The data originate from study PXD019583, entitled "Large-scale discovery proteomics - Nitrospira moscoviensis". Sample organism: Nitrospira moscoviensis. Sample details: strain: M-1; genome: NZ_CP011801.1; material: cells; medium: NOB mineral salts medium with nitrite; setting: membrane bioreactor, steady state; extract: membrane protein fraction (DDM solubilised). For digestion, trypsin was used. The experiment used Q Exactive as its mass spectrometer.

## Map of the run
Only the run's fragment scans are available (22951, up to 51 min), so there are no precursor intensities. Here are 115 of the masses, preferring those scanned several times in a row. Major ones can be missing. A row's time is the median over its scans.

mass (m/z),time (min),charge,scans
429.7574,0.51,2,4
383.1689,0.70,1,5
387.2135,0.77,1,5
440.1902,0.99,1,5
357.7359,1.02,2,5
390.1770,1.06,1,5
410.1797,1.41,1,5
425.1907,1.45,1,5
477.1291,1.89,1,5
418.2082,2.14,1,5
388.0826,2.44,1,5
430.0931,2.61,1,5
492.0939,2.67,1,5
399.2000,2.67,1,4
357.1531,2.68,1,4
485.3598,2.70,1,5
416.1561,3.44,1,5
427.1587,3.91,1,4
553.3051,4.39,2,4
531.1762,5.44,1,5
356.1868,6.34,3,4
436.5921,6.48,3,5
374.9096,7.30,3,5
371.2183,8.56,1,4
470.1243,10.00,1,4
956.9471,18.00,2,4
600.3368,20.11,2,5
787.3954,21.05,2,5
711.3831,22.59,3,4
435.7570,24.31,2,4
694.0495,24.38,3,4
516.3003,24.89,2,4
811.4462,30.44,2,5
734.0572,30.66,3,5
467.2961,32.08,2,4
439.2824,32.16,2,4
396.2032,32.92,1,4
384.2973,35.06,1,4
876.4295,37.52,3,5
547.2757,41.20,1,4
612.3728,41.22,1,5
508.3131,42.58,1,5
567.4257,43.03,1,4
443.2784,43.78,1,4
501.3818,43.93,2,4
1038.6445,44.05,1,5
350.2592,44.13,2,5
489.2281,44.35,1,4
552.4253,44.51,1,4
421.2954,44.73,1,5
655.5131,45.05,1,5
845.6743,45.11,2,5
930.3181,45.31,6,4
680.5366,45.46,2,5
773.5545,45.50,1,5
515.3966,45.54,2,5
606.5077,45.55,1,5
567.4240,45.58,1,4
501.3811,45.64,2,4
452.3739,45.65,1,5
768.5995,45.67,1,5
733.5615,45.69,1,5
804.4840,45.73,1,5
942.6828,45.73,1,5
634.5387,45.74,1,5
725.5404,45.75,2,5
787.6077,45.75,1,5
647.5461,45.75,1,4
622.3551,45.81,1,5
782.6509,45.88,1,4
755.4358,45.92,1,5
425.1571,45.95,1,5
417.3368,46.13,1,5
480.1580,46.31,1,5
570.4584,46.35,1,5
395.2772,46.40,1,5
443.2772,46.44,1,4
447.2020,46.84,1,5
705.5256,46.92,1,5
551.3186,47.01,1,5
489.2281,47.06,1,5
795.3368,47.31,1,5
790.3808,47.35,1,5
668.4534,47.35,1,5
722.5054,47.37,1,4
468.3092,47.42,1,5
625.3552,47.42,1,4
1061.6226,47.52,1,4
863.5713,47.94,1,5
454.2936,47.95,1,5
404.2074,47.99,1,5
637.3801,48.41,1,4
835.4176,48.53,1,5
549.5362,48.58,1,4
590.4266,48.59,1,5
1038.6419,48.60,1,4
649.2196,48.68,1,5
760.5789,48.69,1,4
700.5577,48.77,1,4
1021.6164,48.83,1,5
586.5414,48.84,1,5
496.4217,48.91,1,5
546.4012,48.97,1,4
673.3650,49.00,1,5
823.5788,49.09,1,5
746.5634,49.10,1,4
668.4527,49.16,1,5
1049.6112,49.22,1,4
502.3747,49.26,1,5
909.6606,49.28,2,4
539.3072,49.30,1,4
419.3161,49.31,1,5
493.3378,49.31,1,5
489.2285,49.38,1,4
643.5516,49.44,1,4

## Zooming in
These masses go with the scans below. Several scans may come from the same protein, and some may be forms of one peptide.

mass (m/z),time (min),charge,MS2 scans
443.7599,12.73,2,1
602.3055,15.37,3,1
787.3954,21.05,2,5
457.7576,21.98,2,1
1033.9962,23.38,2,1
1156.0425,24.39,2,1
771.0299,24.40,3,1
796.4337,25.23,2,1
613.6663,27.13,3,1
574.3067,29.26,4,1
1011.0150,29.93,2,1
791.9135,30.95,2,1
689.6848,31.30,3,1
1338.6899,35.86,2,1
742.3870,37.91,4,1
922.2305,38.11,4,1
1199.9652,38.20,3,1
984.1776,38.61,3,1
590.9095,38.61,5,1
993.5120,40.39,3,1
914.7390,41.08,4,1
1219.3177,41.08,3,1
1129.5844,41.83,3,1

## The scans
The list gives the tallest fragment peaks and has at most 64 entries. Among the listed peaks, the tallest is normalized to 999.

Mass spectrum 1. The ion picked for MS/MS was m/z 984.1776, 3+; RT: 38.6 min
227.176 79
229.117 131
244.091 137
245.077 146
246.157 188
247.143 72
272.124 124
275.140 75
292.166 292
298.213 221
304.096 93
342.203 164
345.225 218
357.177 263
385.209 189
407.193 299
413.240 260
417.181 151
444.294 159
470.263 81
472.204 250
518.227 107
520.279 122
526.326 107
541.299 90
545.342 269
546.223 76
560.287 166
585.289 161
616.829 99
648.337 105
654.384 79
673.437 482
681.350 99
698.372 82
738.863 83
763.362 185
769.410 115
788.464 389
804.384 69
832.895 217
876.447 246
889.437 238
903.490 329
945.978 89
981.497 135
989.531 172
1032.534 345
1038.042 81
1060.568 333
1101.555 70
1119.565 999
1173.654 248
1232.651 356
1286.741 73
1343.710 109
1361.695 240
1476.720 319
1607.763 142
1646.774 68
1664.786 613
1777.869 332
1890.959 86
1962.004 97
Suggested sequence: YKDLQDIIAILGMDELSEDDKTVVAR
Chance of being right: 99%
Other contenders: none in contention
Source protein: ATP synthase subunit beta (atpD, A0A0K2G7Z8)
Explained peaks: 227.18 int(II), 229.12 int(DL), 244.09 int(QD), 245.08 int(DE), 246.16 y2, 275.14 b2-NH3, 292.17 b2, 298.21 int(IIA), 304.10 int(GMD), 342.20 int(DII), 345.23 y3, 357.18 int(DLQ), 407.19 b3, 413.24 int(DIIA), 417.18 int(LGMD), 444.29 y4, 470.26 int(LQDI), 472.20 int(DLQD), 520.28 b4, 545.34 y5, 560.29 y10^2, 616.83 y11^2, 648.34 b5, 673.44 y6, 681.35 y12^2, 738.86 y13^2, 763.36 b6, 788.46 y7, 804.38 y14^2, 832.90 y15^2, 876.45 b7, 889.44 y16^2, 903.49 y8, 945.98 y17^2, 981.50 y18^2, 989.53 b8, 1032.53 y9, 1038.04 y19^2, 1060.57 b9, 1101.56 y10-H2O, 1119.57 y10, 1173.65 b10, 1232.65 y11, 1286.74 b11, 1361.70 y12, 1476.72 y13, 1607.76 y14, 1646.77 y15-H2O, 1664.79 y15, 1777.87 y16, 1890.96 y17, 1962.00 y18

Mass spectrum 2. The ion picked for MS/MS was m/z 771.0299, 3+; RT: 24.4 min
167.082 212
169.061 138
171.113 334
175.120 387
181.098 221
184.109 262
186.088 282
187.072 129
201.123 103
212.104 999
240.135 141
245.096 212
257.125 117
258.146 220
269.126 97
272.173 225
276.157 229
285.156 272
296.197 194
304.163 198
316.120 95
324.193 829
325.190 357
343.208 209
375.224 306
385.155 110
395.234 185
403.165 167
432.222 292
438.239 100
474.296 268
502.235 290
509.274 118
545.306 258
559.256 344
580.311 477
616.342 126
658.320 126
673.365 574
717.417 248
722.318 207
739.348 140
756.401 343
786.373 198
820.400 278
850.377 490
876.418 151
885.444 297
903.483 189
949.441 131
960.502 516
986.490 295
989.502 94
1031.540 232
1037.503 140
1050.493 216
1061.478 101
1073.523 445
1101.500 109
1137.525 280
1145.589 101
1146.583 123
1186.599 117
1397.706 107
Suggested sequence: M[Oxidation]PSAVGYQPNLSTEM[Oxidation]GALQER
Chance of being right: 99%
Other contenders: none in contention
Source protein: ATP synthase subunit beta (atpD, A0A0K2G7Z8)
Explained peaks: 175.12 y1, 181.10 b2-CH4SO, 240.14 int(SAV-H2O), 245.10 b2, 258.15 int(SAV), 304.16 y2, 325.19 int(PNL), 385.16 b4-H2O, 403.17 b4, 432.22 y3, 438.24 b5-CH4SO, 502.24 b5, 545.31 y4, 559.26 b6, 616.34 y5, 658.32 b7-CH4SO, 673.37 y6, 722.32 b7, 756.40 y7-CH4SO, 786.37 y14-H2O^2, 820.40 y7, 850.38 b8, 885.44 y8-CH4SO, 949.44 y8, 986.49 y9-CH4SO, 1050.49 y9, 1061.48 b10, 1073.52 y20-H2O^2, 1137.53 y10, 1397.71 y13-CH4SO

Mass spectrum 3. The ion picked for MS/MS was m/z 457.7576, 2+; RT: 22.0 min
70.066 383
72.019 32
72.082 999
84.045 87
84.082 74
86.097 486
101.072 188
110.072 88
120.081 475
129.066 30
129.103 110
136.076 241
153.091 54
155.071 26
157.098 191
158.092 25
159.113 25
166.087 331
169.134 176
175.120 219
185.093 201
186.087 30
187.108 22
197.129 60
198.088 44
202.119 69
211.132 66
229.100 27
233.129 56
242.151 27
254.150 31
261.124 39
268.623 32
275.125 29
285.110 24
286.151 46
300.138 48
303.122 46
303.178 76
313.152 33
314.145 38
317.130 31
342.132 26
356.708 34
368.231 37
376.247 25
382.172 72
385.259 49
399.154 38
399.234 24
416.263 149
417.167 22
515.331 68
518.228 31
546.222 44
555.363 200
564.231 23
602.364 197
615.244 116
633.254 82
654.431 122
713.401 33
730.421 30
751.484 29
Suggested sequence: [Formyl]-GVQSVLQR
Chance of being right: 85%
Other contenders: none in contention
Source protein: ATP synthase subunit beta (atpD, A0A0K2G7Z8)
Explained peaks: 72.08 imm V, 84.05 imm Q-NH3, 86.10 imm L/I, 101.07 imm Q, 157.10 a2, 158.09 y1-NH3, 159.11 int(SV-CO), 175.12 y1, 185.09 b2, 187.11 int(SV), 242.15 int(LQ), 286.15 y2-NH3, 303.18 y2, 313.15 b3, 356.71 y6-H2O^2, 382.17 b4-H2O, 399.23 y3-NH3, 416.26 y3, 515.33 y4, 602.36 y5, 713.40 y6-NH3, 730.42 y6

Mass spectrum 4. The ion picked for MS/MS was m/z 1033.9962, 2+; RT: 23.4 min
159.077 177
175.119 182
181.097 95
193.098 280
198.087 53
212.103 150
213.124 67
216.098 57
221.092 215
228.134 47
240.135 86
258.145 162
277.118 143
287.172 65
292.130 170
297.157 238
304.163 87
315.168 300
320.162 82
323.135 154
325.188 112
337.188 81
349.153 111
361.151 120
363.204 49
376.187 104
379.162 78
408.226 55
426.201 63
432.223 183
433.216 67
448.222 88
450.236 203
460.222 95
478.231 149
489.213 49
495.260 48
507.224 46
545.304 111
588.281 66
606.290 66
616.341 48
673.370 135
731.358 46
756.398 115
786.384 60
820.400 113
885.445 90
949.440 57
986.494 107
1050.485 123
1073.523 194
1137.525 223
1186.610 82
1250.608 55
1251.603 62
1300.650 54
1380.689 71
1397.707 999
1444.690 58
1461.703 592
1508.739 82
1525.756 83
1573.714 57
Compared with scan 2, the neutral mass is about 244.09 Da lighter. The peaks in common include that scan's y3, y4, y5, y6, y7, y8, y9 and y10. Moved by the same mass: that scan's b4 to 159.08 (b2 here), b5 to 258.15 (b3 here), b6 to 315.17 (b4 here), b7 to 478.23 (b5 here), b8 to 606.29 (b6 here).
Suggested sequence: SAVGYQPNLSTEM[Oxidation]GALQER
Chance of being right: 99%
Other contenders: none in contention
Source protein: ATP synthase subunit beta (atpD, A0A0K2G7Z8)
Explained peaks: 159.08 b2, 175.12 y1, 193.10 int(GY-CO), 212.10 int(PN), 221.09 int(GY), 228.13 int(NL), 240.14 b3-H2O, 258.15 b3, 287.17 a4, 292.13 int(YQ), 297.16 b4-H2O, 304.16 y2, 315.17 b4, 320.16 int(VGY), 325.19 int(PNL), 349.15 int(GYQ), 432.22 y3, 448.22 int(VGYQ), 450.24 a5, 460.22 b5-H2O, 478.23 b5, 545.30 y4, 588.28 b6-H2O, 606.29 b6, 616.34 y5, 673.37 y6, 731.36 y13^2, 756.40 y7-CH4SO, 786.38 y14-H2O^2, 820.40 y7, 885.45 y8-CH4SO, 949.44 y8, 986.49 y9-CH4SO, 1050.49 y9, 1073.52 y10-CH4SO, 1137.53 y10, 1186.61 y11-CH4SO, 1250.61 y11, 1251.60 y11 M+1, 1300.65 y12-CH4SO, 1397.71 y13-CH4SO, 1444.69 y13-NH3, 1461.70 y13, 1525.76 y14-CH4SO

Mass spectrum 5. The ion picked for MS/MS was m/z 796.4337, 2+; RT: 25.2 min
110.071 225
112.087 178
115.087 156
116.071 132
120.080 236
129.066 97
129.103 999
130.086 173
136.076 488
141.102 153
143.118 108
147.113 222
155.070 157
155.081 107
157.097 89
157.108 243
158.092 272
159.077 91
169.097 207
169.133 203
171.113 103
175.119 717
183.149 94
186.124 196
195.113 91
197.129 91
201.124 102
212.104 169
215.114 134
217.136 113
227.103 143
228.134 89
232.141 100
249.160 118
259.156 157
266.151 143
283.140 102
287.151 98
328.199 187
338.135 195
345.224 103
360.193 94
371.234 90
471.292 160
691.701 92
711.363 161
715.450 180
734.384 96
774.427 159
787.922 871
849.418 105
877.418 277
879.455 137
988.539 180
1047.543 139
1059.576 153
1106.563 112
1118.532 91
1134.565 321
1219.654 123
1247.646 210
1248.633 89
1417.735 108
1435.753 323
Suggested sequence: RFTQAGSEVSALLGR
Chance of being right: 99%
Other contenders: none in contention
Source protein: ATP synthase subunit beta (atpD, A0A0K2G7Z8)
Explained peaks: 112.09 imm R-NH3, 120.08 imm F, 157.11 y1-H2O, 158.09 y1-NH3, 175.12 y1, 215.11 y2-NH3, 232.14 y2, 287.15 b2-NH3, 328.20 y3-NH3, 345.22 y3, 715.45 y7, 787.92 parent-NH3^2, 849.42 a8, 877.42 b8, 988.54 y10, 1059.58 y11, 1106.56 a11, 1134.57 b11, 1247.65 b12, 1417.74 b14, 1435.75 y14

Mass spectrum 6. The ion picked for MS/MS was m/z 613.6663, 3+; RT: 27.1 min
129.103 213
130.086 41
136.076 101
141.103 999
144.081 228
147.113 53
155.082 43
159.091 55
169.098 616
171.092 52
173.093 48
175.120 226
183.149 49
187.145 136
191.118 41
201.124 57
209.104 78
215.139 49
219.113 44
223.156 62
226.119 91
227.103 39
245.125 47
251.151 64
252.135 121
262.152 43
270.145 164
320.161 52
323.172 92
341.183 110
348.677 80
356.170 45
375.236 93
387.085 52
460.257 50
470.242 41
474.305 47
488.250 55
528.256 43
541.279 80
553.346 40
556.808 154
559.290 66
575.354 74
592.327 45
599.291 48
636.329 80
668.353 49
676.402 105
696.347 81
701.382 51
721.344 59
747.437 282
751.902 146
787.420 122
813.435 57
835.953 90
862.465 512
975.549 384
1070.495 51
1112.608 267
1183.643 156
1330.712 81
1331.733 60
Suggested sequence: PAPATAFAHLDATTVLSR
Chance of being right: 99%
Other contenders: none in contention
Source protein: ATP synthase subunit beta (atpD, A0A0K2G7Z8)
Explained peaks: 141.10 a2, 155.08 int(AT-H2O), 169.10 b2, 173.09 int(AT), 175.12 y1, 191.12 int(AF-CO), 201.12 int(TV), 209.10 int(AH), 219.11 int(AF), 223.16 int(HL-CO), 245.13 y2-NH3, 251.15 int(HL), 252.14 int(PAT-H2O), 262.15 y2, 270.15 int(PAT), 320.16 int(TAF), 341.18 int(APAT), 356.17 int(FAH), 375.24 y3, 474.31 y4, 488.25 int(PATAF), 556.81 y10^2, 559.29 int(PATAFA), 575.35 y5, 592.33 y11^2, 676.40 y6, 701.38 y13^2, 747.44 y7, 751.90 y14^2, 787.42 y15^2, 835.95 y16^2, 862.47 y8, 975.55 y9, 1112.61 y10, 1183.64 y11, 1330.71 y12

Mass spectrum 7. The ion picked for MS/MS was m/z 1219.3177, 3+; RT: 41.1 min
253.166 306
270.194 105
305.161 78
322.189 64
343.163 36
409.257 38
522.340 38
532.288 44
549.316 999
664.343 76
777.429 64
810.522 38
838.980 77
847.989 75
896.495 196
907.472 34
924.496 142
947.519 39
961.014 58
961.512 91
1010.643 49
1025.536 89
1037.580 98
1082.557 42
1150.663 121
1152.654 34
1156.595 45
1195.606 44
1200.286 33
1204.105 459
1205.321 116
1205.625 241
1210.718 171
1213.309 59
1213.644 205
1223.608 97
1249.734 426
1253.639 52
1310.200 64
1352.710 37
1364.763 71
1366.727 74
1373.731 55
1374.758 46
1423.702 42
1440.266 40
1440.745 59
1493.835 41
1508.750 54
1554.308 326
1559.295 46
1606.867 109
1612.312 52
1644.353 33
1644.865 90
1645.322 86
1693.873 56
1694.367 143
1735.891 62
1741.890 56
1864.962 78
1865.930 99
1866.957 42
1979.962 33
Suggested sequence: LRVGLTGLTVAEYFRDEENQDVLLFIDNIFR
Chance of being right: 99%
Other contenders: none in contention
Source protein: ATP synthase subunit beta (atpD, A0A0K2G7Z8)
Explained peaks: 253.17 b2-NH3, 270.19 b2, 305.16 y2-NH3, 322.19 y2, 343.16 int(QDV), 409.26 b4-NH3, 522.34 b5-NH3, 532.29 y4-NH3, 549.32 y4, 664.34 y5, 777.43 y6, 810.52 b8, 838.98 b15^2, 896.50 b16^2, 907.47 y7-NH3, 924.50 y7, 961.01 b17^2, 961.51 b17^2 M+1, 1010.64 b10, 1025.54 b18^2, 1037.58 y8, 1082.56 b19^2, 1150.66 y9, 1204.11 b21^2, 1210.72 b12, 1213.31 parent-H2O^3, 1213.64 parent-NH3^3, 1223.61 y19^2, 1249.73 y10, 1253.64 b22^2, 1364.76 y11, 1366.73 b24^2, 1423.70 y23^2, 1440.27 b25^2, 1508.75 y25^2, 1554.31 b27^2, 1559.30 y26^2, 1606.87 y13, 1644.35 y28^2, 1644.87 y28^2 M+1, 1693.87 y29^2, 1694.37 y29^2 M+1, 1735.89 y14, 1864.96 y15, 1979.96 y16

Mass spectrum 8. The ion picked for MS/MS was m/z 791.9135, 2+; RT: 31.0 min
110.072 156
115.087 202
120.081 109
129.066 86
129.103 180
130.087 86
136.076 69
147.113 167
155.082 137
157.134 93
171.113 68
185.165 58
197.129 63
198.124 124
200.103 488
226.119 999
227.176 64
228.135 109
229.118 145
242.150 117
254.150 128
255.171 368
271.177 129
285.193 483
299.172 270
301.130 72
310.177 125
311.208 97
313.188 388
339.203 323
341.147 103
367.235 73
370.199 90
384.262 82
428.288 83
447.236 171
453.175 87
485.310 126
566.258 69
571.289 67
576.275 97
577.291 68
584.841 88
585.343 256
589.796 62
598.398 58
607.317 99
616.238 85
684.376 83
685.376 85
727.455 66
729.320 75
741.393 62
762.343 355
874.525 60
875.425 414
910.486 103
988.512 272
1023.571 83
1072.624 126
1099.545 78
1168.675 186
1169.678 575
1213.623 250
Suggested sequence: [Formyl]-ILDPQIIGEEHYK
Chance of being right: 80%
Other contenders: none in contention
Source protein: ATP synthase subunit beta (atpD, A0A0K2G7Z8), if the peptide is right
Explained peaks: 110.07 imm H, 129.10 y1-H2O, 130.09 y1-NH3, 136.08 imm Y, 147.11 y1, 227.18 a2, 255.17 b2, 310.18 y2, 339.20 int(PQI), 341.15 int(DPQ), 370.20 b3, 447.24 y3, 453.18 int(GEEH), 576.28 y4, 607.32 y10^2, 762.34 y6, 875.43 y7, 988.51 y8, 1099.55 y9-NH3, 1213.62 y10

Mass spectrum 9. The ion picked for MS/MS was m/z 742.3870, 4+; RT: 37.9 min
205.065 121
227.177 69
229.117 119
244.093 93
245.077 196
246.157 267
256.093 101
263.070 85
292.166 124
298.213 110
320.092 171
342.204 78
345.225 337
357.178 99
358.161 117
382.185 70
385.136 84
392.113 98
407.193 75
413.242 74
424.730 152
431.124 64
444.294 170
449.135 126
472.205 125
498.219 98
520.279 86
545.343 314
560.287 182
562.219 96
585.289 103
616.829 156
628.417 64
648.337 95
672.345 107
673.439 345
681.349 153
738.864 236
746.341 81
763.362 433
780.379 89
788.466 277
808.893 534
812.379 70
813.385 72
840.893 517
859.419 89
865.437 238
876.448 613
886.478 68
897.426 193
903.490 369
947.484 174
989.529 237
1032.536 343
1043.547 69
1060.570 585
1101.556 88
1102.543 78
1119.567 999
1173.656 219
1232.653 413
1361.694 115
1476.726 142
Against scan 1, the neutral mass is about 16.01 Da heavier. Shared peaks include that scan's y10, y10^2, y11, y11^2, y12, y12^2, y13 and y13^2. Shifted by that mass, divided by the ion's charge: scan 1's y14^2 to 812.38, y15^2 to 840.89, y16^2 to 897.43.
Suggested sequence: YKDLQDIIAILGM[Oxidation]DELSEDDKTVVAR
Chance of being right: 99%
Other contenders: none in contention
Source protein: ATP synthase subunit beta (atpD, A0A0K2G7Z8)
Explained peaks: 205.07 int(GM[Oxidation]), 227.18 int(II), 229.12 int(DL), 244.09 int(QD), 245.08 int(DE), 246.16 y2, 263.07 int(M[Oxidation]D), 292.17 b2, 298.21 int(IIA), 320.09 int(GM[Oxidation]D), 342.20 int(DII), 345.23 y3, 357.18 int(DLQ), 358.16 int(DEL), 382.19 b6^2, 392.11 int(M[Oxidation]DE), 407.19 b3, 413.24 int(DIIA), 444.29 y4, 449.14 int(GM[Oxidation]DE), 472.21 int(DLQD), 520.28 b4, 545.34 y5, 560.29 y10^2, 616.83 y11^2, 648.34 b5, 672.35 y12-H2O^2, 673.44 y6, 681.35 y12^2, 738.86 y13^2, 746.34 b6-NH3, 763.36 b6, 780.38 y14-CH4SO^2, 788.47 y7, 808.89 y15-CH4SO^2, 812.38 y14^2, 840.89 y15^2, 859.42 b7-NH3, 865.44 y16-CH4SO^2, 876.45 b7, 897.43 y16^2, 903.49 y8, 989.53 b8, 1032.54 y9, 1043.55 b9-NH3, 1060.57 b9, 1101.56 y10-H2O, 1102.54 y10-NH3, 1119.57 y10, 1173.66 b10, 1232.65 y11, 1361.69 y12, 1476.73 y13

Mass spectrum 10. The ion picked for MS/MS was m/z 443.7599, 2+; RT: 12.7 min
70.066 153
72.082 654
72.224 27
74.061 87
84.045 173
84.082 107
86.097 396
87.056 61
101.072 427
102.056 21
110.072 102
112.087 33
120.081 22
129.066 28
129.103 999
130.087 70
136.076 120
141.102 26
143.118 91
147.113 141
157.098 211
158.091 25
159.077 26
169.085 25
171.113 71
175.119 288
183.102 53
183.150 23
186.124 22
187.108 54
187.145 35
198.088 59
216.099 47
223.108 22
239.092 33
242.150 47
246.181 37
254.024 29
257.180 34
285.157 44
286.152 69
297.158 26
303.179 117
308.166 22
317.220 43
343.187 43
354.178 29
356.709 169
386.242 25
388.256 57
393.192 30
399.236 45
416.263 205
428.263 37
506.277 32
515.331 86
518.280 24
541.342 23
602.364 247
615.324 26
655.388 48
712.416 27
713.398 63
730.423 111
Relative to scan 3, this peptide measures about 28.00 Da lighter. The peaks in common include scan 3's y1, y2, y3, y4, y5 and y6. Shifted by that mass: scan 3's b2 to 157.10, b3 to 285.16.
Suggested sequence: GVQSVLQR
Chance of being right: 99%
Other contenders: none in contention
Source protein: ATP synthase subunit beta (atpD, A0A0K2G7Z8)
Explained peaks: 72.08 imm V, 84.05 imm Q-NH3, 86.10 imm L/I, 101.07 imm Q, 112.09 imm R-NH3, 129.10 a2, 157.10 b2, 158.09 y1-NH3, 175.12 y1, 187.11 int(SV), 198.09 int(QS-H2O), 216.10 int(QS), 242.15 int(LQ), 285.16 b3, 286.15 y2-NH3, 303.18 y2, 354.18 b4-H2O, 356.71 y6-H2O^2, 399.24 y3-NH3, 416.26 y3, 515.33 y4, 602.36 y5, 712.42 y6-H2O, 713.40 y6-NH3, 730.42 y6

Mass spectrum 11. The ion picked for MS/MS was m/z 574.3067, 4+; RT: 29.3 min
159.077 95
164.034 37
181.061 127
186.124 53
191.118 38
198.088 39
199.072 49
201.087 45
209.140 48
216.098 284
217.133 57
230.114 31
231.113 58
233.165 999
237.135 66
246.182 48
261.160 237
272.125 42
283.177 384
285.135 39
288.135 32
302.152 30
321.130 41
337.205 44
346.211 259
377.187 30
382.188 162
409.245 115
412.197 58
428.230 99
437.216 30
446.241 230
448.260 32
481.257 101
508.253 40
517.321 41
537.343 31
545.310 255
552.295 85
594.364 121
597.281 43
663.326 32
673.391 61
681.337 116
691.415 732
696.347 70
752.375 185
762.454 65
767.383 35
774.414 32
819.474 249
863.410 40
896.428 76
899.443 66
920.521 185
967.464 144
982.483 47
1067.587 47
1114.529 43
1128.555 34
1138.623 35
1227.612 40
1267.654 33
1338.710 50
Suggested sequence: FLSQPFHVAEAFTGAPGKYVK
Chance of being right: 99%
Other contenders: none in contention
Source protein: ATP synthase subunit beta (atpD, A0A0K2G7Z8)
Explained peaks: 159.08 int(TG), 186.12 int(GK), 198.09 int(SQ-H2O), 201.09 int(AE), 209.14 int(HV-CO), 216.10 int(SQ), 230.11 int(TGA), 233.17 a2, 237.14 int(HV), 246.18 y2, 261.16 b2, 272.13 int(AEA), 283.18 int(PGK), 285.14 int(FH), 346.21 y6^2, 382.19 int(PFH), 409.25 y3, 437.22 int(HVAE), 446.24 int(PGKY), 481.26 int(PFHV), 537.34 y4, 545.31 int(PGKYV), 552.30 int(PFHVA), 594.36 y5, 681.34 int(PFHVAE), 691.42 y6, 762.45 y7, 819.47 y8, 920.52 y9, 1067.59 y10, 1138.62 y11, 1227.61 b11, 1338.71 y13

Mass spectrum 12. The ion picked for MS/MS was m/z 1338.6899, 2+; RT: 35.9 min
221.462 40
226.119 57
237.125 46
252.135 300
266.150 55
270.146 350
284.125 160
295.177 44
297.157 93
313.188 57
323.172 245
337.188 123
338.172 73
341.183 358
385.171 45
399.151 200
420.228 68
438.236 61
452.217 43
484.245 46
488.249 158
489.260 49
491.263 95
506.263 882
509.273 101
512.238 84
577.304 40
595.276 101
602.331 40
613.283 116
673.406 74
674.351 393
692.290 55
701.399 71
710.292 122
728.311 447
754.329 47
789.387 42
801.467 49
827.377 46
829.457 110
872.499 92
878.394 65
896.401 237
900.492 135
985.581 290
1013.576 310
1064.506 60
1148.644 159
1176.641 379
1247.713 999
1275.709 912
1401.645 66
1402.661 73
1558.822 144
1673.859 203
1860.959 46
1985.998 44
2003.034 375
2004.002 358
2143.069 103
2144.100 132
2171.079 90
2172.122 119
Suggested sequence: RGSITSVQAIYVPADDLTDPAPATAF
Chance of being right: 99%
Other contenders: none in contention
Source protein: ATP synthase subunit beta (atpD, A0A0K2G7Z8)
Explained peaks: 237.13 y2, 252.14 int(PAT-H2O), 266.15 int(PAP), 270.15 int(PAT), 284.13 int(PAD), 313.19 int(QAI), 337.19 int(PAPA), 338.17 y3, 341.18 int(APAT), 385.17 int(TDPA), 399.15 int(PADD), 438.24 int(PAPAT), 488.25 y5-H2O, 506.26 y5, 509.27 int(PAPATA), 512.24 int(PADDL), 577.30 y6, 602.33 b6, 613.28 int(PADDLT), 673.41 a7, 674.35 y7, 701.40 b7, 789.39 y8, 829.46 b8, 872.50 a9, 900.49 b9, 985.58 a10, 1013.58 b10, 1148.64 a11, 1176.64 b11, 1247.71 a12, 1275.71 b12, 1401.65 y14, 1402.66 y14 M+1, 1558.82 b15, 1673.86 b16, 1986.00 b19-NH3, 2003.03 b19, 2171.08 b21

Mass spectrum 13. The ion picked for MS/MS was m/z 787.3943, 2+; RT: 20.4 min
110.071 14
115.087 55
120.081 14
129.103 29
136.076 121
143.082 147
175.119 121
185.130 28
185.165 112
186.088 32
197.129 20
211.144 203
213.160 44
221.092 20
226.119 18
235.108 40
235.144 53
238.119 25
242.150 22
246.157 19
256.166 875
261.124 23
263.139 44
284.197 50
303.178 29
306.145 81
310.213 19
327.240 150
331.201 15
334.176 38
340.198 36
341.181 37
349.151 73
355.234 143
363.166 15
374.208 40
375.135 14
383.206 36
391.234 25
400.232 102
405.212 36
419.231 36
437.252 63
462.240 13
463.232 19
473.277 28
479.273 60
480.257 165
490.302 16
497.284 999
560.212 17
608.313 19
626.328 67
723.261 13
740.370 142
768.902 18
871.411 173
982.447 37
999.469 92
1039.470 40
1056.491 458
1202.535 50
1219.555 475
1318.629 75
Suggested sequence: AALVYGQMNEPPGAR
Chance of being right: 99%
Other contenders: none in contention
Source protein: ATP synthase subunit beta (atpD, A0A0K2G7Z8)
Explained peaks: 115.09 a2, 136.08 imm Y, 143.08 b2, 175.12 y1, 185.13 int(AL), 185.17 int(LV-CO), 186.09 int(GQ), 213.16 int(LV), 221.09 int(YG), 226.12 int(PGA), 235.14 int(VY-CO), 246.16 y2, 256.17 b3, 263.14 int(VY), 284.20 int(ALV), 303.18 y3, 327.24 a4, 349.15 int(YGQ), 355.23 b4, 375.14 int(MNE), 383.21 y4-NH3, 400.23 y4, 480.26 y5-NH3, 497.28 y5, 608.31 y6-H2O, 626.33 y6, 740.37 y7, 871.41 y8, 982.45 y9-NH3, 999.47 y9, 1039.47 y10-NH3, 1056.49 y10, 1202.54 y11-NH3, 1219.56 y11, 1318.63 y12

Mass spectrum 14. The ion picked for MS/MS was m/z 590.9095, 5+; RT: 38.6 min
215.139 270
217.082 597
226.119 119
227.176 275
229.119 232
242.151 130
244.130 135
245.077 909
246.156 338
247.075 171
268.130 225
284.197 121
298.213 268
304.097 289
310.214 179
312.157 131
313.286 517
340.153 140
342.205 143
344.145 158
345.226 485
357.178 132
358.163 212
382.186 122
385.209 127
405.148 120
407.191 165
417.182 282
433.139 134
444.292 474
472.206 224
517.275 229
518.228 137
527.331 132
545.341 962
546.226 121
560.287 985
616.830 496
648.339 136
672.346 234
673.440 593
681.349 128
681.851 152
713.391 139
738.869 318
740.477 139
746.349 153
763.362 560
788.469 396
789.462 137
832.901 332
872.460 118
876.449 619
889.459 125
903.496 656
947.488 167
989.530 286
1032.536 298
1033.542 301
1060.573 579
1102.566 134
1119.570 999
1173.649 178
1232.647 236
Same neutral mass as scan 1, at another charge and at about the same time. Recurring here: that scan's y9, y10, y10^2, y11, y11^2, y12^2, y13^2 and y15^2.
Suggested sequence: YKDLQDIIAILGMDELSEDDKTVVAR
Chance of being right: 99%
Other contenders: none in contention
Source protein: ATP synthase subunit beta (atpD, A0A0K2G7Z8)
Explained peaks: 217.08 int(SE), 227.18 int(II), 229.12 int(DL), 242.15 int(LQ), 244.13 int(KD), 245.08 int(DE), 246.16 y2, 247.08 int(MD), 284.20 int(ILG), 298.21 int(IIA), 304.10 int(GMD), 340.15 int(DEL-H2O), 342.21 int(DII), 345.23 y3, 357.18 int(DLQ), 358.16 int(DEL), 382.19 b6^2, 407.19 b3, 417.18 int(LGMD), 433.14 int(GMDE), 444.29 y4, 472.21 int(DLQD), 527.33 y5-H2O, 545.34 y5, 560.29 y10^2, 616.83 y11^2, 648.34 b5, 672.35 y12-H2O^2, 673.44 y6, 681.35 y12^2, 681.85 y12^2 M+1, 738.87 y13^2, 746.35 b6-NH3, 763.36 b6, 788.47 y7, 832.90 y15^2, 876.45 b7, 903.50 y8, 989.53 b8, 1032.54 y9, 1033.54 y9 M+1, 1060.57 b9, 1119.57 y10, 1173.65 b10, 1232.65 y11

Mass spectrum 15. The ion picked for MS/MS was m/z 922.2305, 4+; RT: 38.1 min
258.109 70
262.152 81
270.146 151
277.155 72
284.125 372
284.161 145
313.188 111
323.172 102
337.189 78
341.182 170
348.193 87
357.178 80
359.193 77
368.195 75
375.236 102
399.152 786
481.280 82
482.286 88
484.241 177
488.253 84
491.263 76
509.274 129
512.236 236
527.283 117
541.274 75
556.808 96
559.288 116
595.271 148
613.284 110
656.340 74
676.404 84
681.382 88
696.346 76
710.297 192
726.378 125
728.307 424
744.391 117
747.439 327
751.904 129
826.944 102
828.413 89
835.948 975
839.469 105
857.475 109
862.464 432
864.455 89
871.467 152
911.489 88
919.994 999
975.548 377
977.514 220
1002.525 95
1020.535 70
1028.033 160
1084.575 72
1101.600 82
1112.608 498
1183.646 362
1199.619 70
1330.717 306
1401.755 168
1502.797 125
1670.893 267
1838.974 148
Suggested sequence: GSITSVQAIYVPADDLTDPAPATAFAHLDATTVLSR at M+1
Chance of being right: 99%
Other contenders: none in contention
Source protein: ATP synthase subunit beta (atpD, A0A0K2G7Z8)
Explained peaks: 262.15 y2, 270.15 int(PAT), 277.16 int(IY), 284.13 int(PAD), 313.19 int(QAI), 337.19 int(PAPA), 341.18 b4-H2O, 348.19 int(AIY), 359.19 b4, 375.24 y3, 399.15 int(PADD), 488.25 int(PATAF), 509.27 int(PAPATA), 512.24 int(PADDL), 527.28 b6-H2O, 556.81 y10^2, 559.29 int(PATAFA), 613.28 int(PADDLT), 676.40 y6, 726.38 b8-H2O, 744.39 b8, 747.44 y7, 751.90 y14^2, 826.94 y16-H2O^2, 835.95 y16^2, 839.47 b9-H2O, 857.48 b9, 862.46 y8, 871.47 y17^2, 911.49 y18-NH3^2, 919.99 y18^2, 975.55 y9, 977.51 y19^2, 1002.53 b10-H2O, 1020.54 b10, 1028.03 y20^2, 1084.58 y21^2, 1101.60 b11-H2O, 1112.61 y10, 1183.65 y11, 1330.72 y12, 1401.76 y13, 1502.80 y14, 1670.89 y16, 1838.97 y18

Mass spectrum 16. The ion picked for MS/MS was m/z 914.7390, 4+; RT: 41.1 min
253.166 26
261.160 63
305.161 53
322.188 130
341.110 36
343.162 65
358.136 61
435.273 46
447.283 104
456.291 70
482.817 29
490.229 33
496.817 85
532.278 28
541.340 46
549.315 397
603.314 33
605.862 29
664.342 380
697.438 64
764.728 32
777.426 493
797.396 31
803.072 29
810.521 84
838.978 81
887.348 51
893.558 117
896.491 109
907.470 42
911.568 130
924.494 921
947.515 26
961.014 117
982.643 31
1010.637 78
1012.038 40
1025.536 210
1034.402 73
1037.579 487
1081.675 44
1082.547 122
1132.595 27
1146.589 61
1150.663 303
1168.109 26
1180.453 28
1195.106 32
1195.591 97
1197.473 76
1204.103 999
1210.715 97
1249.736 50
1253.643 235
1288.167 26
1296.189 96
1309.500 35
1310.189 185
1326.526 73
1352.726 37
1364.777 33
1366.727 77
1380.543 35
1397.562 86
The same neutral mass as scan 7, at another charge and at about the same time. Recurring here: that scan's y2, y4, y5, y6, y7, y8, y9 and y10.
Suggested sequence: LRVGLTGLTVAEYFRDEENQDVLLFIDNIFR
Chance of being right: 99%
Other contenders: none in contention
Source protein: ATP synthase subunit beta (atpD, A0A0K2G7Z8)
Explained peaks: 253.17 b2-NH3, 261.16 int(LF), 305.16 y2-NH3, 322.19 y2, 343.16 int(QDV), 358.14 int(NQD), 435.27 y3, 447.28 b9-H2O^2, 456.29 b9^2, 490.23 int(FIDN), 496.82 b10-H2O^2, 541.34 b11^2, 549.32 y4, 605.86 b12^2, 664.34 y5, 697.44 b7, 764.73 b20^3, 777.43 y6, 803.07 b21^3, 810.52 b8, 838.98 b15^2, 893.56 b9-H2O, 896.49 b16^2, 907.47 y7-NH3, 911.57 b9, 924.49 y7, 961.01 b17^2, 982.64 a10, 1010.64 b10, 1025.54 b18^2, 1037.58 y8, 1081.68 b11, 1146.59 b20^2, 1150.66 y9, 1195.59 b21-NH3^2, 1204.10 b21^2, 1210.72 b12, 1249.74 y10, 1253.64 b22^2, 1366.73 b24^2

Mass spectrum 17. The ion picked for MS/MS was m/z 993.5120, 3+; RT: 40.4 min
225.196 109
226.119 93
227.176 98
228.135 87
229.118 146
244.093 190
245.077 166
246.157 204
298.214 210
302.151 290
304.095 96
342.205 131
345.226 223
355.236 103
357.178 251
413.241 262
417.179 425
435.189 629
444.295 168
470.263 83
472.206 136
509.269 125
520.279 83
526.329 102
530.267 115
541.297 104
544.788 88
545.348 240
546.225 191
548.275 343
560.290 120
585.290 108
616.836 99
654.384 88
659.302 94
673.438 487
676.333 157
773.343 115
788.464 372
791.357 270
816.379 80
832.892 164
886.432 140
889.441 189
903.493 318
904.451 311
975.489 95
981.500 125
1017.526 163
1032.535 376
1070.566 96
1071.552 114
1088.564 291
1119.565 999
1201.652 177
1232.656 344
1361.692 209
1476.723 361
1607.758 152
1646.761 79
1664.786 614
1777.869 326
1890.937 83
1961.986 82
Compared with scan 14, the neutral mass is about 28.00 Da heavier. The peaks in common include scan 14's y7, y8, y9, y10, y10^2, y11, y11^2 and y15^2. Moved by the same mass: that scan's b3 to 435.19, b5 to 676.33, b6 to 791.36, b7 to 904.45, b8 to 1017.53.
Suggested sequence: [Formyl]-YKDLQDIIAILGMDELSEDDKTVVAR
Chance of being right: 90%
Other contenders: none in contention
Source protein: ATP synthase subunit beta (atpD, A0A0K2G7Z8)
Explained peaks: 227.18 int(II), 229.12 int(DL), 244.09 int(QD), 245.08 int(DE), 246.16 y2, 298.21 int(IIA), 302.15 b2-H2O, 304.10 int(GMD), 342.21 int(DII), 345.23 y3, 355.24 int(AILG), 357.18 int(DLQ), 413.24 int(DIIA), 417.18 b3-H2O, 435.19 b3, 444.30 y4, 470.26 int(LQDI), 472.21 int(DLQD), 509.27 b8^2, 520.28 a4, 530.27 b4-H2O, 544.79 b9^2, 545.35 y5, 548.28 b4, 560.29 y10^2, 616.84 y11^2, 659.30 b5-NH3, 673.44 y6, 676.33 b5, 773.34 b6-H2O, 788.46 y7, 791.36 b6, 832.89 y15^2, 886.43 b7-H2O, 889.44 y16^2, 903.49 y8, 904.45 b7, 981.50 y18^2, 1017.53 b8, 1032.54 y9, 1070.57 b9-H2O, 1071.55 b9-NH3, 1088.56 b9, 1119.57 y10, 1201.65 b10, 1232.66 y11, 1361.69 y12, 1476.72 y13, 1607.76 y14, 1646.76 y15-H2O, 1664.79 y15, 1777.87 y16, 1890.94 y17, 1961.99 y18

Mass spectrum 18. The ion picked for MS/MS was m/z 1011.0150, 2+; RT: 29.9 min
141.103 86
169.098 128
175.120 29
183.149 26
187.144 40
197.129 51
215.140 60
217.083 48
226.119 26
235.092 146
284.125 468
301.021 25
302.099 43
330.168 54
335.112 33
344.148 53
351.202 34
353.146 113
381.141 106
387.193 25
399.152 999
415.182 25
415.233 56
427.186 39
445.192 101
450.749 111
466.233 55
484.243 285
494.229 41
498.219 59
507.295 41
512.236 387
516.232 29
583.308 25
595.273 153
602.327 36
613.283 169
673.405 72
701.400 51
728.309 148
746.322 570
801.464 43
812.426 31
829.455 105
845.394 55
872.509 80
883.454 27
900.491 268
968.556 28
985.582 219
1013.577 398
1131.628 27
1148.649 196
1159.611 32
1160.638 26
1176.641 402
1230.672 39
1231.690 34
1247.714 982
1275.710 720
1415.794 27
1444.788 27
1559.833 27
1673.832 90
Relative to scan 12, this peptide measures about 655.35 Da lighter. Shared peaks include that scan's b6, b7, b8, b9, b10, b11 and b12.
Suggested sequence: RGSITSVQAIYVPADDLTD
Chance of being right: 99%
Other contenders: none in contention
Source protein: ATP synthase subunit beta (atpD, A0A0K2G7Z8)
Explained peaks: 217.08 y2-H2O, 235.09 y2, 284.13 int(PAD), 302.10 int(ADD), 330.17 y3-H2O, 344.15 int(DDL), 399.15 int(PADD), 415.18 int(ADDL), 445.19 y4-H2O, 450.75 b9^2, 507.30 b10^2, 512.24 int(PADDL), 602.33 b6, 613.28 int(PADDLT), 673.41 a7, 701.40 b7, 728.31 y7-H2O, 746.32 y7, 801.46 a8, 812.43 b8-NH3, 829.46 b8, 845.39 y8, 900.49 b9, 985.58 a10, 1013.58 b10, 1148.65 a11, 1159.61 b11-NH3, 1176.64 b11, 1247.71 a12, 1275.71 b12

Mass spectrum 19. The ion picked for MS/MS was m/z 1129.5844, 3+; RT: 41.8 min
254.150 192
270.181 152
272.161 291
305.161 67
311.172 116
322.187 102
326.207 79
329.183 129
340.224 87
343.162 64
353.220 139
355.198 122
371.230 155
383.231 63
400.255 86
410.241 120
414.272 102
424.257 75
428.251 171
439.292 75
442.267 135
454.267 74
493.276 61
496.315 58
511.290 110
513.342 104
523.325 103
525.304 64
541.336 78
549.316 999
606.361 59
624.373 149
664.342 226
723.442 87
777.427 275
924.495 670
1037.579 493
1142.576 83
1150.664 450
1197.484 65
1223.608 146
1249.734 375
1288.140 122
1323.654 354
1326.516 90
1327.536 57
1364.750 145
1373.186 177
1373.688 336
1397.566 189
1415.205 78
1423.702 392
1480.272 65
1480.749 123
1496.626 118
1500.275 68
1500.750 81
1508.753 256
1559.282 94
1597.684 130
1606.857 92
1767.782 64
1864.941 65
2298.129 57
Compared with scan 16, the neutral mass is about 269.20 Da lighter. Recurring here: scan 16's y2, y4, y5, y6, y7, y8, y9 and y10. Moved by the same mass: scan 16's b7 to 428.25 (b5 here), b8 to 541.34 (b6 here).
Suggested sequence: VGLTGLTVAEYFRDEENQDVLLFIDNIFR
Chance of being right: 99%
Other contenders: none in contention
Source protein: ATP synthase subunit beta (atpD, A0A0K2G7Z8)
Explained peaks: 254.15 int(GLT-H2O), 270.18 b3, 272.16 int(GLT), 305.16 y2-NH3, 322.19 y2, 329.18 int(GLTG), 343.16 int(QDV), 353.22 b4-H2O, 371.23 b4, 400.26 a5, 410.24 b5-H2O, 428.25 b5, 513.34 a6, 523.33 b6-H2O, 541.34 b6, 549.32 y4, 624.37 b7-H2O, 664.34 y5, 723.44 b8-H2O, 777.43 y6, 924.50 y7, 1037.58 y8, 1150.66 y9, 1223.61 y19^2, 1249.73 y10, 1288.14 y20^2, 1323.65 y21^2, 1364.75 y11, 1373.19 y22^2, 1373.69 y22^2 M+1, 1415.21 y23-NH3^2, 1423.70 y23^2, 1508.75 y25^2, 1559.28 y26^2, 1606.86 y13, 1864.94 y15

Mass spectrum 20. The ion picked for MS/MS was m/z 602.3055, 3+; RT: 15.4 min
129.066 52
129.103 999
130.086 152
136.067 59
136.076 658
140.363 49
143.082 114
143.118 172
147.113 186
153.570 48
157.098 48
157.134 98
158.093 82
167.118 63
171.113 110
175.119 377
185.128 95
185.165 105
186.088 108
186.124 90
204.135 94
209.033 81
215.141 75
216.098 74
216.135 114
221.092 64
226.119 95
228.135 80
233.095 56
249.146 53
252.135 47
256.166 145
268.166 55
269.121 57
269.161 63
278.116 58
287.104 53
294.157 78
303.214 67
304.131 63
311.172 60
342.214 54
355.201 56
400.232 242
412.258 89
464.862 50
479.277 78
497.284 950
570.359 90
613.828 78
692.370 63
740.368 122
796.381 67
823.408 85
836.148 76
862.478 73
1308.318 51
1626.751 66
Against scan 13, the neutral mass is about 231.12 Da heavier. Recurring here: scan 13's y1, y4, y5 and y7.
Suggested sequence: SKAALVYGQM[Oxidation]NEPPGAR
Chance of being right: 90%
Other contenders: none in contention
Source protein: ATP synthase subunit beta (atpD, A0A0K2G7Z8)
Explained peaks: 136.08 imm Y, 158.09 y1-NH3, 175.12 y1, 216.14 b2, 226.12 int(PGA), 249.15 y5^2, 252.14 int(PPG), 256.17 int(AAL), 269.16 b3-H2O, 400.23 y4, 497.28 y5, 570.36 b6, 740.37 y7, 823.41 y8-CH4SO

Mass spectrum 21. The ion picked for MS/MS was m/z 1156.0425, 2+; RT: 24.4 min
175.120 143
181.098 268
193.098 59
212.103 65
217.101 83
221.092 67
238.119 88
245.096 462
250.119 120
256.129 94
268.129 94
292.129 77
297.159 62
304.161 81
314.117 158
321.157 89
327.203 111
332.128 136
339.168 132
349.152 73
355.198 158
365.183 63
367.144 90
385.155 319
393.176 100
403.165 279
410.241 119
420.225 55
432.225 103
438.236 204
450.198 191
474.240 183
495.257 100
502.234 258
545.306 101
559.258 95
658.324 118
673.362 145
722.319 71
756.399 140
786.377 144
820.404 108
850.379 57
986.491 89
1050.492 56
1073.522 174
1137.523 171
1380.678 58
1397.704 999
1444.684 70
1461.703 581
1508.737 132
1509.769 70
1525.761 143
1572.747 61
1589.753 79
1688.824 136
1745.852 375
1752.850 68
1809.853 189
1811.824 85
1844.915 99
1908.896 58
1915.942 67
The same neutral mass as scan 2, in a different charge state and at about the same time. Shared peaks include scan 2's y1, y2, y3, y4, y6, y7, y9 and y10.
Suggested sequence: M[Oxidation]PSAVGYQPNLSTEM[Oxidation]GALQER
Chance of being right: 99%
Other contenders: none in contention
Source protein: ATP synthase subunit beta (atpD, A0A0K2G7Z8)
Explained peaks: 175.12 y1, 181.10 b2-CH4SO, 193.10 int(GY-CO), 212.10 int(PN), 217.10 a2, 221.09 int(GY), 238.12 int(PSA-H2O), 245.10 b2, 256.13 int(PSA), 268.13 b3-CH4SO, 292.13 int(YQ), 304.16 y2, 314.12 b3-H2O, 332.13 b3, 339.17 b4-CH4SO, 349.15 int(GYQ), 355.20 int(PSAV), 385.16 b4-H2O, 403.17 b4, 432.23 y3, 438.24 b5-CH4SO, 474.24 a5, 495.26 b6-CH4SO, 502.23 b5, 545.31 y4, 559.26 b6, 658.32 b7-CH4SO, 673.36 y6, 722.32 b7, 756.40 y7-CH4SO, 786.38 y14-H2O^2, 820.40 y7, 850.38 b8, 986.49 y9-CH4SO, 1050.49 y9, 1073.52 y20-H2O^2, 1137.52 y10, 1397.70 y13-CH4SO, 1444.68 y13-NH3, 1461.70 y13, 1525.76 y14-CH4SO, 1572.75 y14-NH3, 1589.75 y14, 1688.82 y15-CH4SO, 1745.85 y16-CH4SO, 1752.85 y15, 1809.85 y16, 1844.92 y17-CH4SO, 1908.90 y17

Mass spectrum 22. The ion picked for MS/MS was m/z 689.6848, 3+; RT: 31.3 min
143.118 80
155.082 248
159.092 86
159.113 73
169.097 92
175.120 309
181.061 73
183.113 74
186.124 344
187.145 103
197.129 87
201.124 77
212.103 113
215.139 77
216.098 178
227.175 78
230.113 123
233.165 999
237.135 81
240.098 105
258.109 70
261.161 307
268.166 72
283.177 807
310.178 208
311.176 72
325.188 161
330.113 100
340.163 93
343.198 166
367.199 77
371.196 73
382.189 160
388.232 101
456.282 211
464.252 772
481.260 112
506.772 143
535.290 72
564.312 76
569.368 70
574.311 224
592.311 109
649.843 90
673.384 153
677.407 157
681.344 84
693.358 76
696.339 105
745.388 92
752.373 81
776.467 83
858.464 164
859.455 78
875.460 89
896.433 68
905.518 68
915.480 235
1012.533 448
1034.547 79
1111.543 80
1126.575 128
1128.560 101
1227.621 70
Compared with scan 11, this peptide measures about 227.17 Da lighter. Shared peaks include scan 11's b2 and b11. Shifted by that mass: that scan's y4 to 310.18 (y2 here), y5 to 367.20 (y3 here), y6 to 464.25 (y4 here), y7 to 535.29 (y5 here), y8 to 592.31 (y6 here).
Suggested sequence: FLSQPFHVAEAFTGAPGKY
Chance of being right: 99%
Other contenders: none in contention
Source protein: ATP synthase subunit beta (atpD, A0A0K2G7Z8)
Explained peaks: 212.10 int(TGA-H2O), 230.11 int(TGA), 233.17 a2, 261.16 b2, 283.18 int(PGK), 310.18 y2, 367.20 y3, 371.20 int(VAEA), 382.19 int(PFH), 464.25 y4, 481.26 int(PFHV), 535.29 y5, 592.31 y6, 693.36 y7, 1111.54 y11, 1227.62 b11

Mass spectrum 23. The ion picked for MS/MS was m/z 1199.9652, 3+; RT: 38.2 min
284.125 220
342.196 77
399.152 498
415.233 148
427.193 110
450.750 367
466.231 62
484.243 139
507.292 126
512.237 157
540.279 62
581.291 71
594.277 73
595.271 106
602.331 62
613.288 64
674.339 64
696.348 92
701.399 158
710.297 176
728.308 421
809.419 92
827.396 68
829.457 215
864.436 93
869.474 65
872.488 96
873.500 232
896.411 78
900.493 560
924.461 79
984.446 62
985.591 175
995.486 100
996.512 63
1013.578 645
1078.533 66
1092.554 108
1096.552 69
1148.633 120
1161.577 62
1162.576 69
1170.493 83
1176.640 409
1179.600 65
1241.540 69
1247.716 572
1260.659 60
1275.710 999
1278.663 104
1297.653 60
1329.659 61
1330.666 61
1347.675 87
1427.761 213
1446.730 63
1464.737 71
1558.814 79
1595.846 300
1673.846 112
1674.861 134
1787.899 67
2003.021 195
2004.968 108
Against scan 12, this peptide measures about 921.51 Da heavier. Shared peaks include that scan's b8, b9, b10, b11, b12, b15, b16 and b19. Shifted by that mass: scan 12's y5 to 1427.76 (y14 here), y7 to 1595.85 (y16 here).
Suggested sequence: RGSITSVQAIYVPADDLTDPAPATAFAHLDATTVL
Chance of being right: 90%
Other contenders: none in contention
Source protein: ATP synthase subunit beta (atpD, A0A0K2G7Z8)
Explained peaks: 284.13 int(PAD), 342.20 b7-H2O^2, 399.15 int(PADD), 415.23 b8^2, 450.75 b9^2, 507.29 b10^2, 512.24 int(PADDL), 602.33 b6, 613.29 int(PADDLT), 701.40 b7, 829.46 b8, 869.47 y8, 900.49 b9, 1013.58 b10, 1161.58 b23-NH3^2, 1176.64 b11, 1247.72 a12, 1275.71 b12, 1427.76 y14, 1558.81 b15, 1595.85 y16, 1673.85 b16, 1674.86 b16 M+1, 2003.02 b19

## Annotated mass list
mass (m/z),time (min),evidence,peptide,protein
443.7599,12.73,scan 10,GVQSVLQR,atpD
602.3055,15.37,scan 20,SKAALVYGQM[Oxidation]NEPPGAR,atpD
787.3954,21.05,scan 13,AALVYGQMNEPPGAR,atpD
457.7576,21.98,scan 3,[Formyl]-GVQSVLQR,atpD
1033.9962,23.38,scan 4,SAVGYQPNLSTEM[Oxidation]GALQER,atpD
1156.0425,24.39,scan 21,M[Oxidation]PSAVGYQPNLSTEM[Oxidation]GALQER,atpD
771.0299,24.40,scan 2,M[Oxidation]PSAVGYQPNLSTEM[Oxidation]GALQER,atpD
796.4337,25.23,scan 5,RFTQAGSEVSALLGR,atpD
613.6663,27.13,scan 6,PAPATAFAHLDATTVLSR,atpD
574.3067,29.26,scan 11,FLSQPFHVAEAFTGAPGKYVK,atpD
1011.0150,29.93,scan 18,RGSITSVQAIYVPADDLTD,atpD
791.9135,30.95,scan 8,[Formyl]-ILDPQIIGEEHYK (uncertain),"atpD, if the peptide is right"
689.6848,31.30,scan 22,FLSQPFHVAEAFTGAPGKY,atpD
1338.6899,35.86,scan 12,RGSITSVQAIYVPADDLTDPAPATAF,atpD
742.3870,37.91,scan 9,YKDLQDIIAILGM[Oxidation]DELSEDDKTVVAR,atpD
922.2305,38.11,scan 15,GSITSVQAIYVPADDLTDPAPATAFAHLDATTVLSR at M+1,atpD
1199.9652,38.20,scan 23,RGSITSVQAIYVPADDLTDPAPATAFAHLDATTVL,atpD
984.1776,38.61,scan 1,YKDLQDIIAILGMDELSEDDKTVVAR,atpD
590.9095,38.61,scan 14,YKDLQDIIAILGMDELSEDDKTVVAR,atpD
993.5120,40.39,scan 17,[Formyl]-YKDLQDIIAILGMDELSEDDKTVVAR,atpD
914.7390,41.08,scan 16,LRVGLTGLTVAEYFRDEENQDVLLFIDNIFR,atpD
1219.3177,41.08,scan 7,LRVGLTGLTVAEYFRDEENQDVLLFIDNIFR,atpD
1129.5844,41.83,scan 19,VGLTGLTVAEYFRDEENQDVLLFIDNIFR,atpD

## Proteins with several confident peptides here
- Scans 1, 2, 3, 4, 5, 6, 7, 9, 10, 11, 12, 13, 14, 15, 16, 17, 18, 19, 20, 21, 22 and 23: 16 peptides of ATP synthase subunit beta (atpD, A0A0K2G7Z8). These scans cover residues 216-298, 304-340, 376-409 and 416-436 of its 480 residues. Scan 8 may belong here too.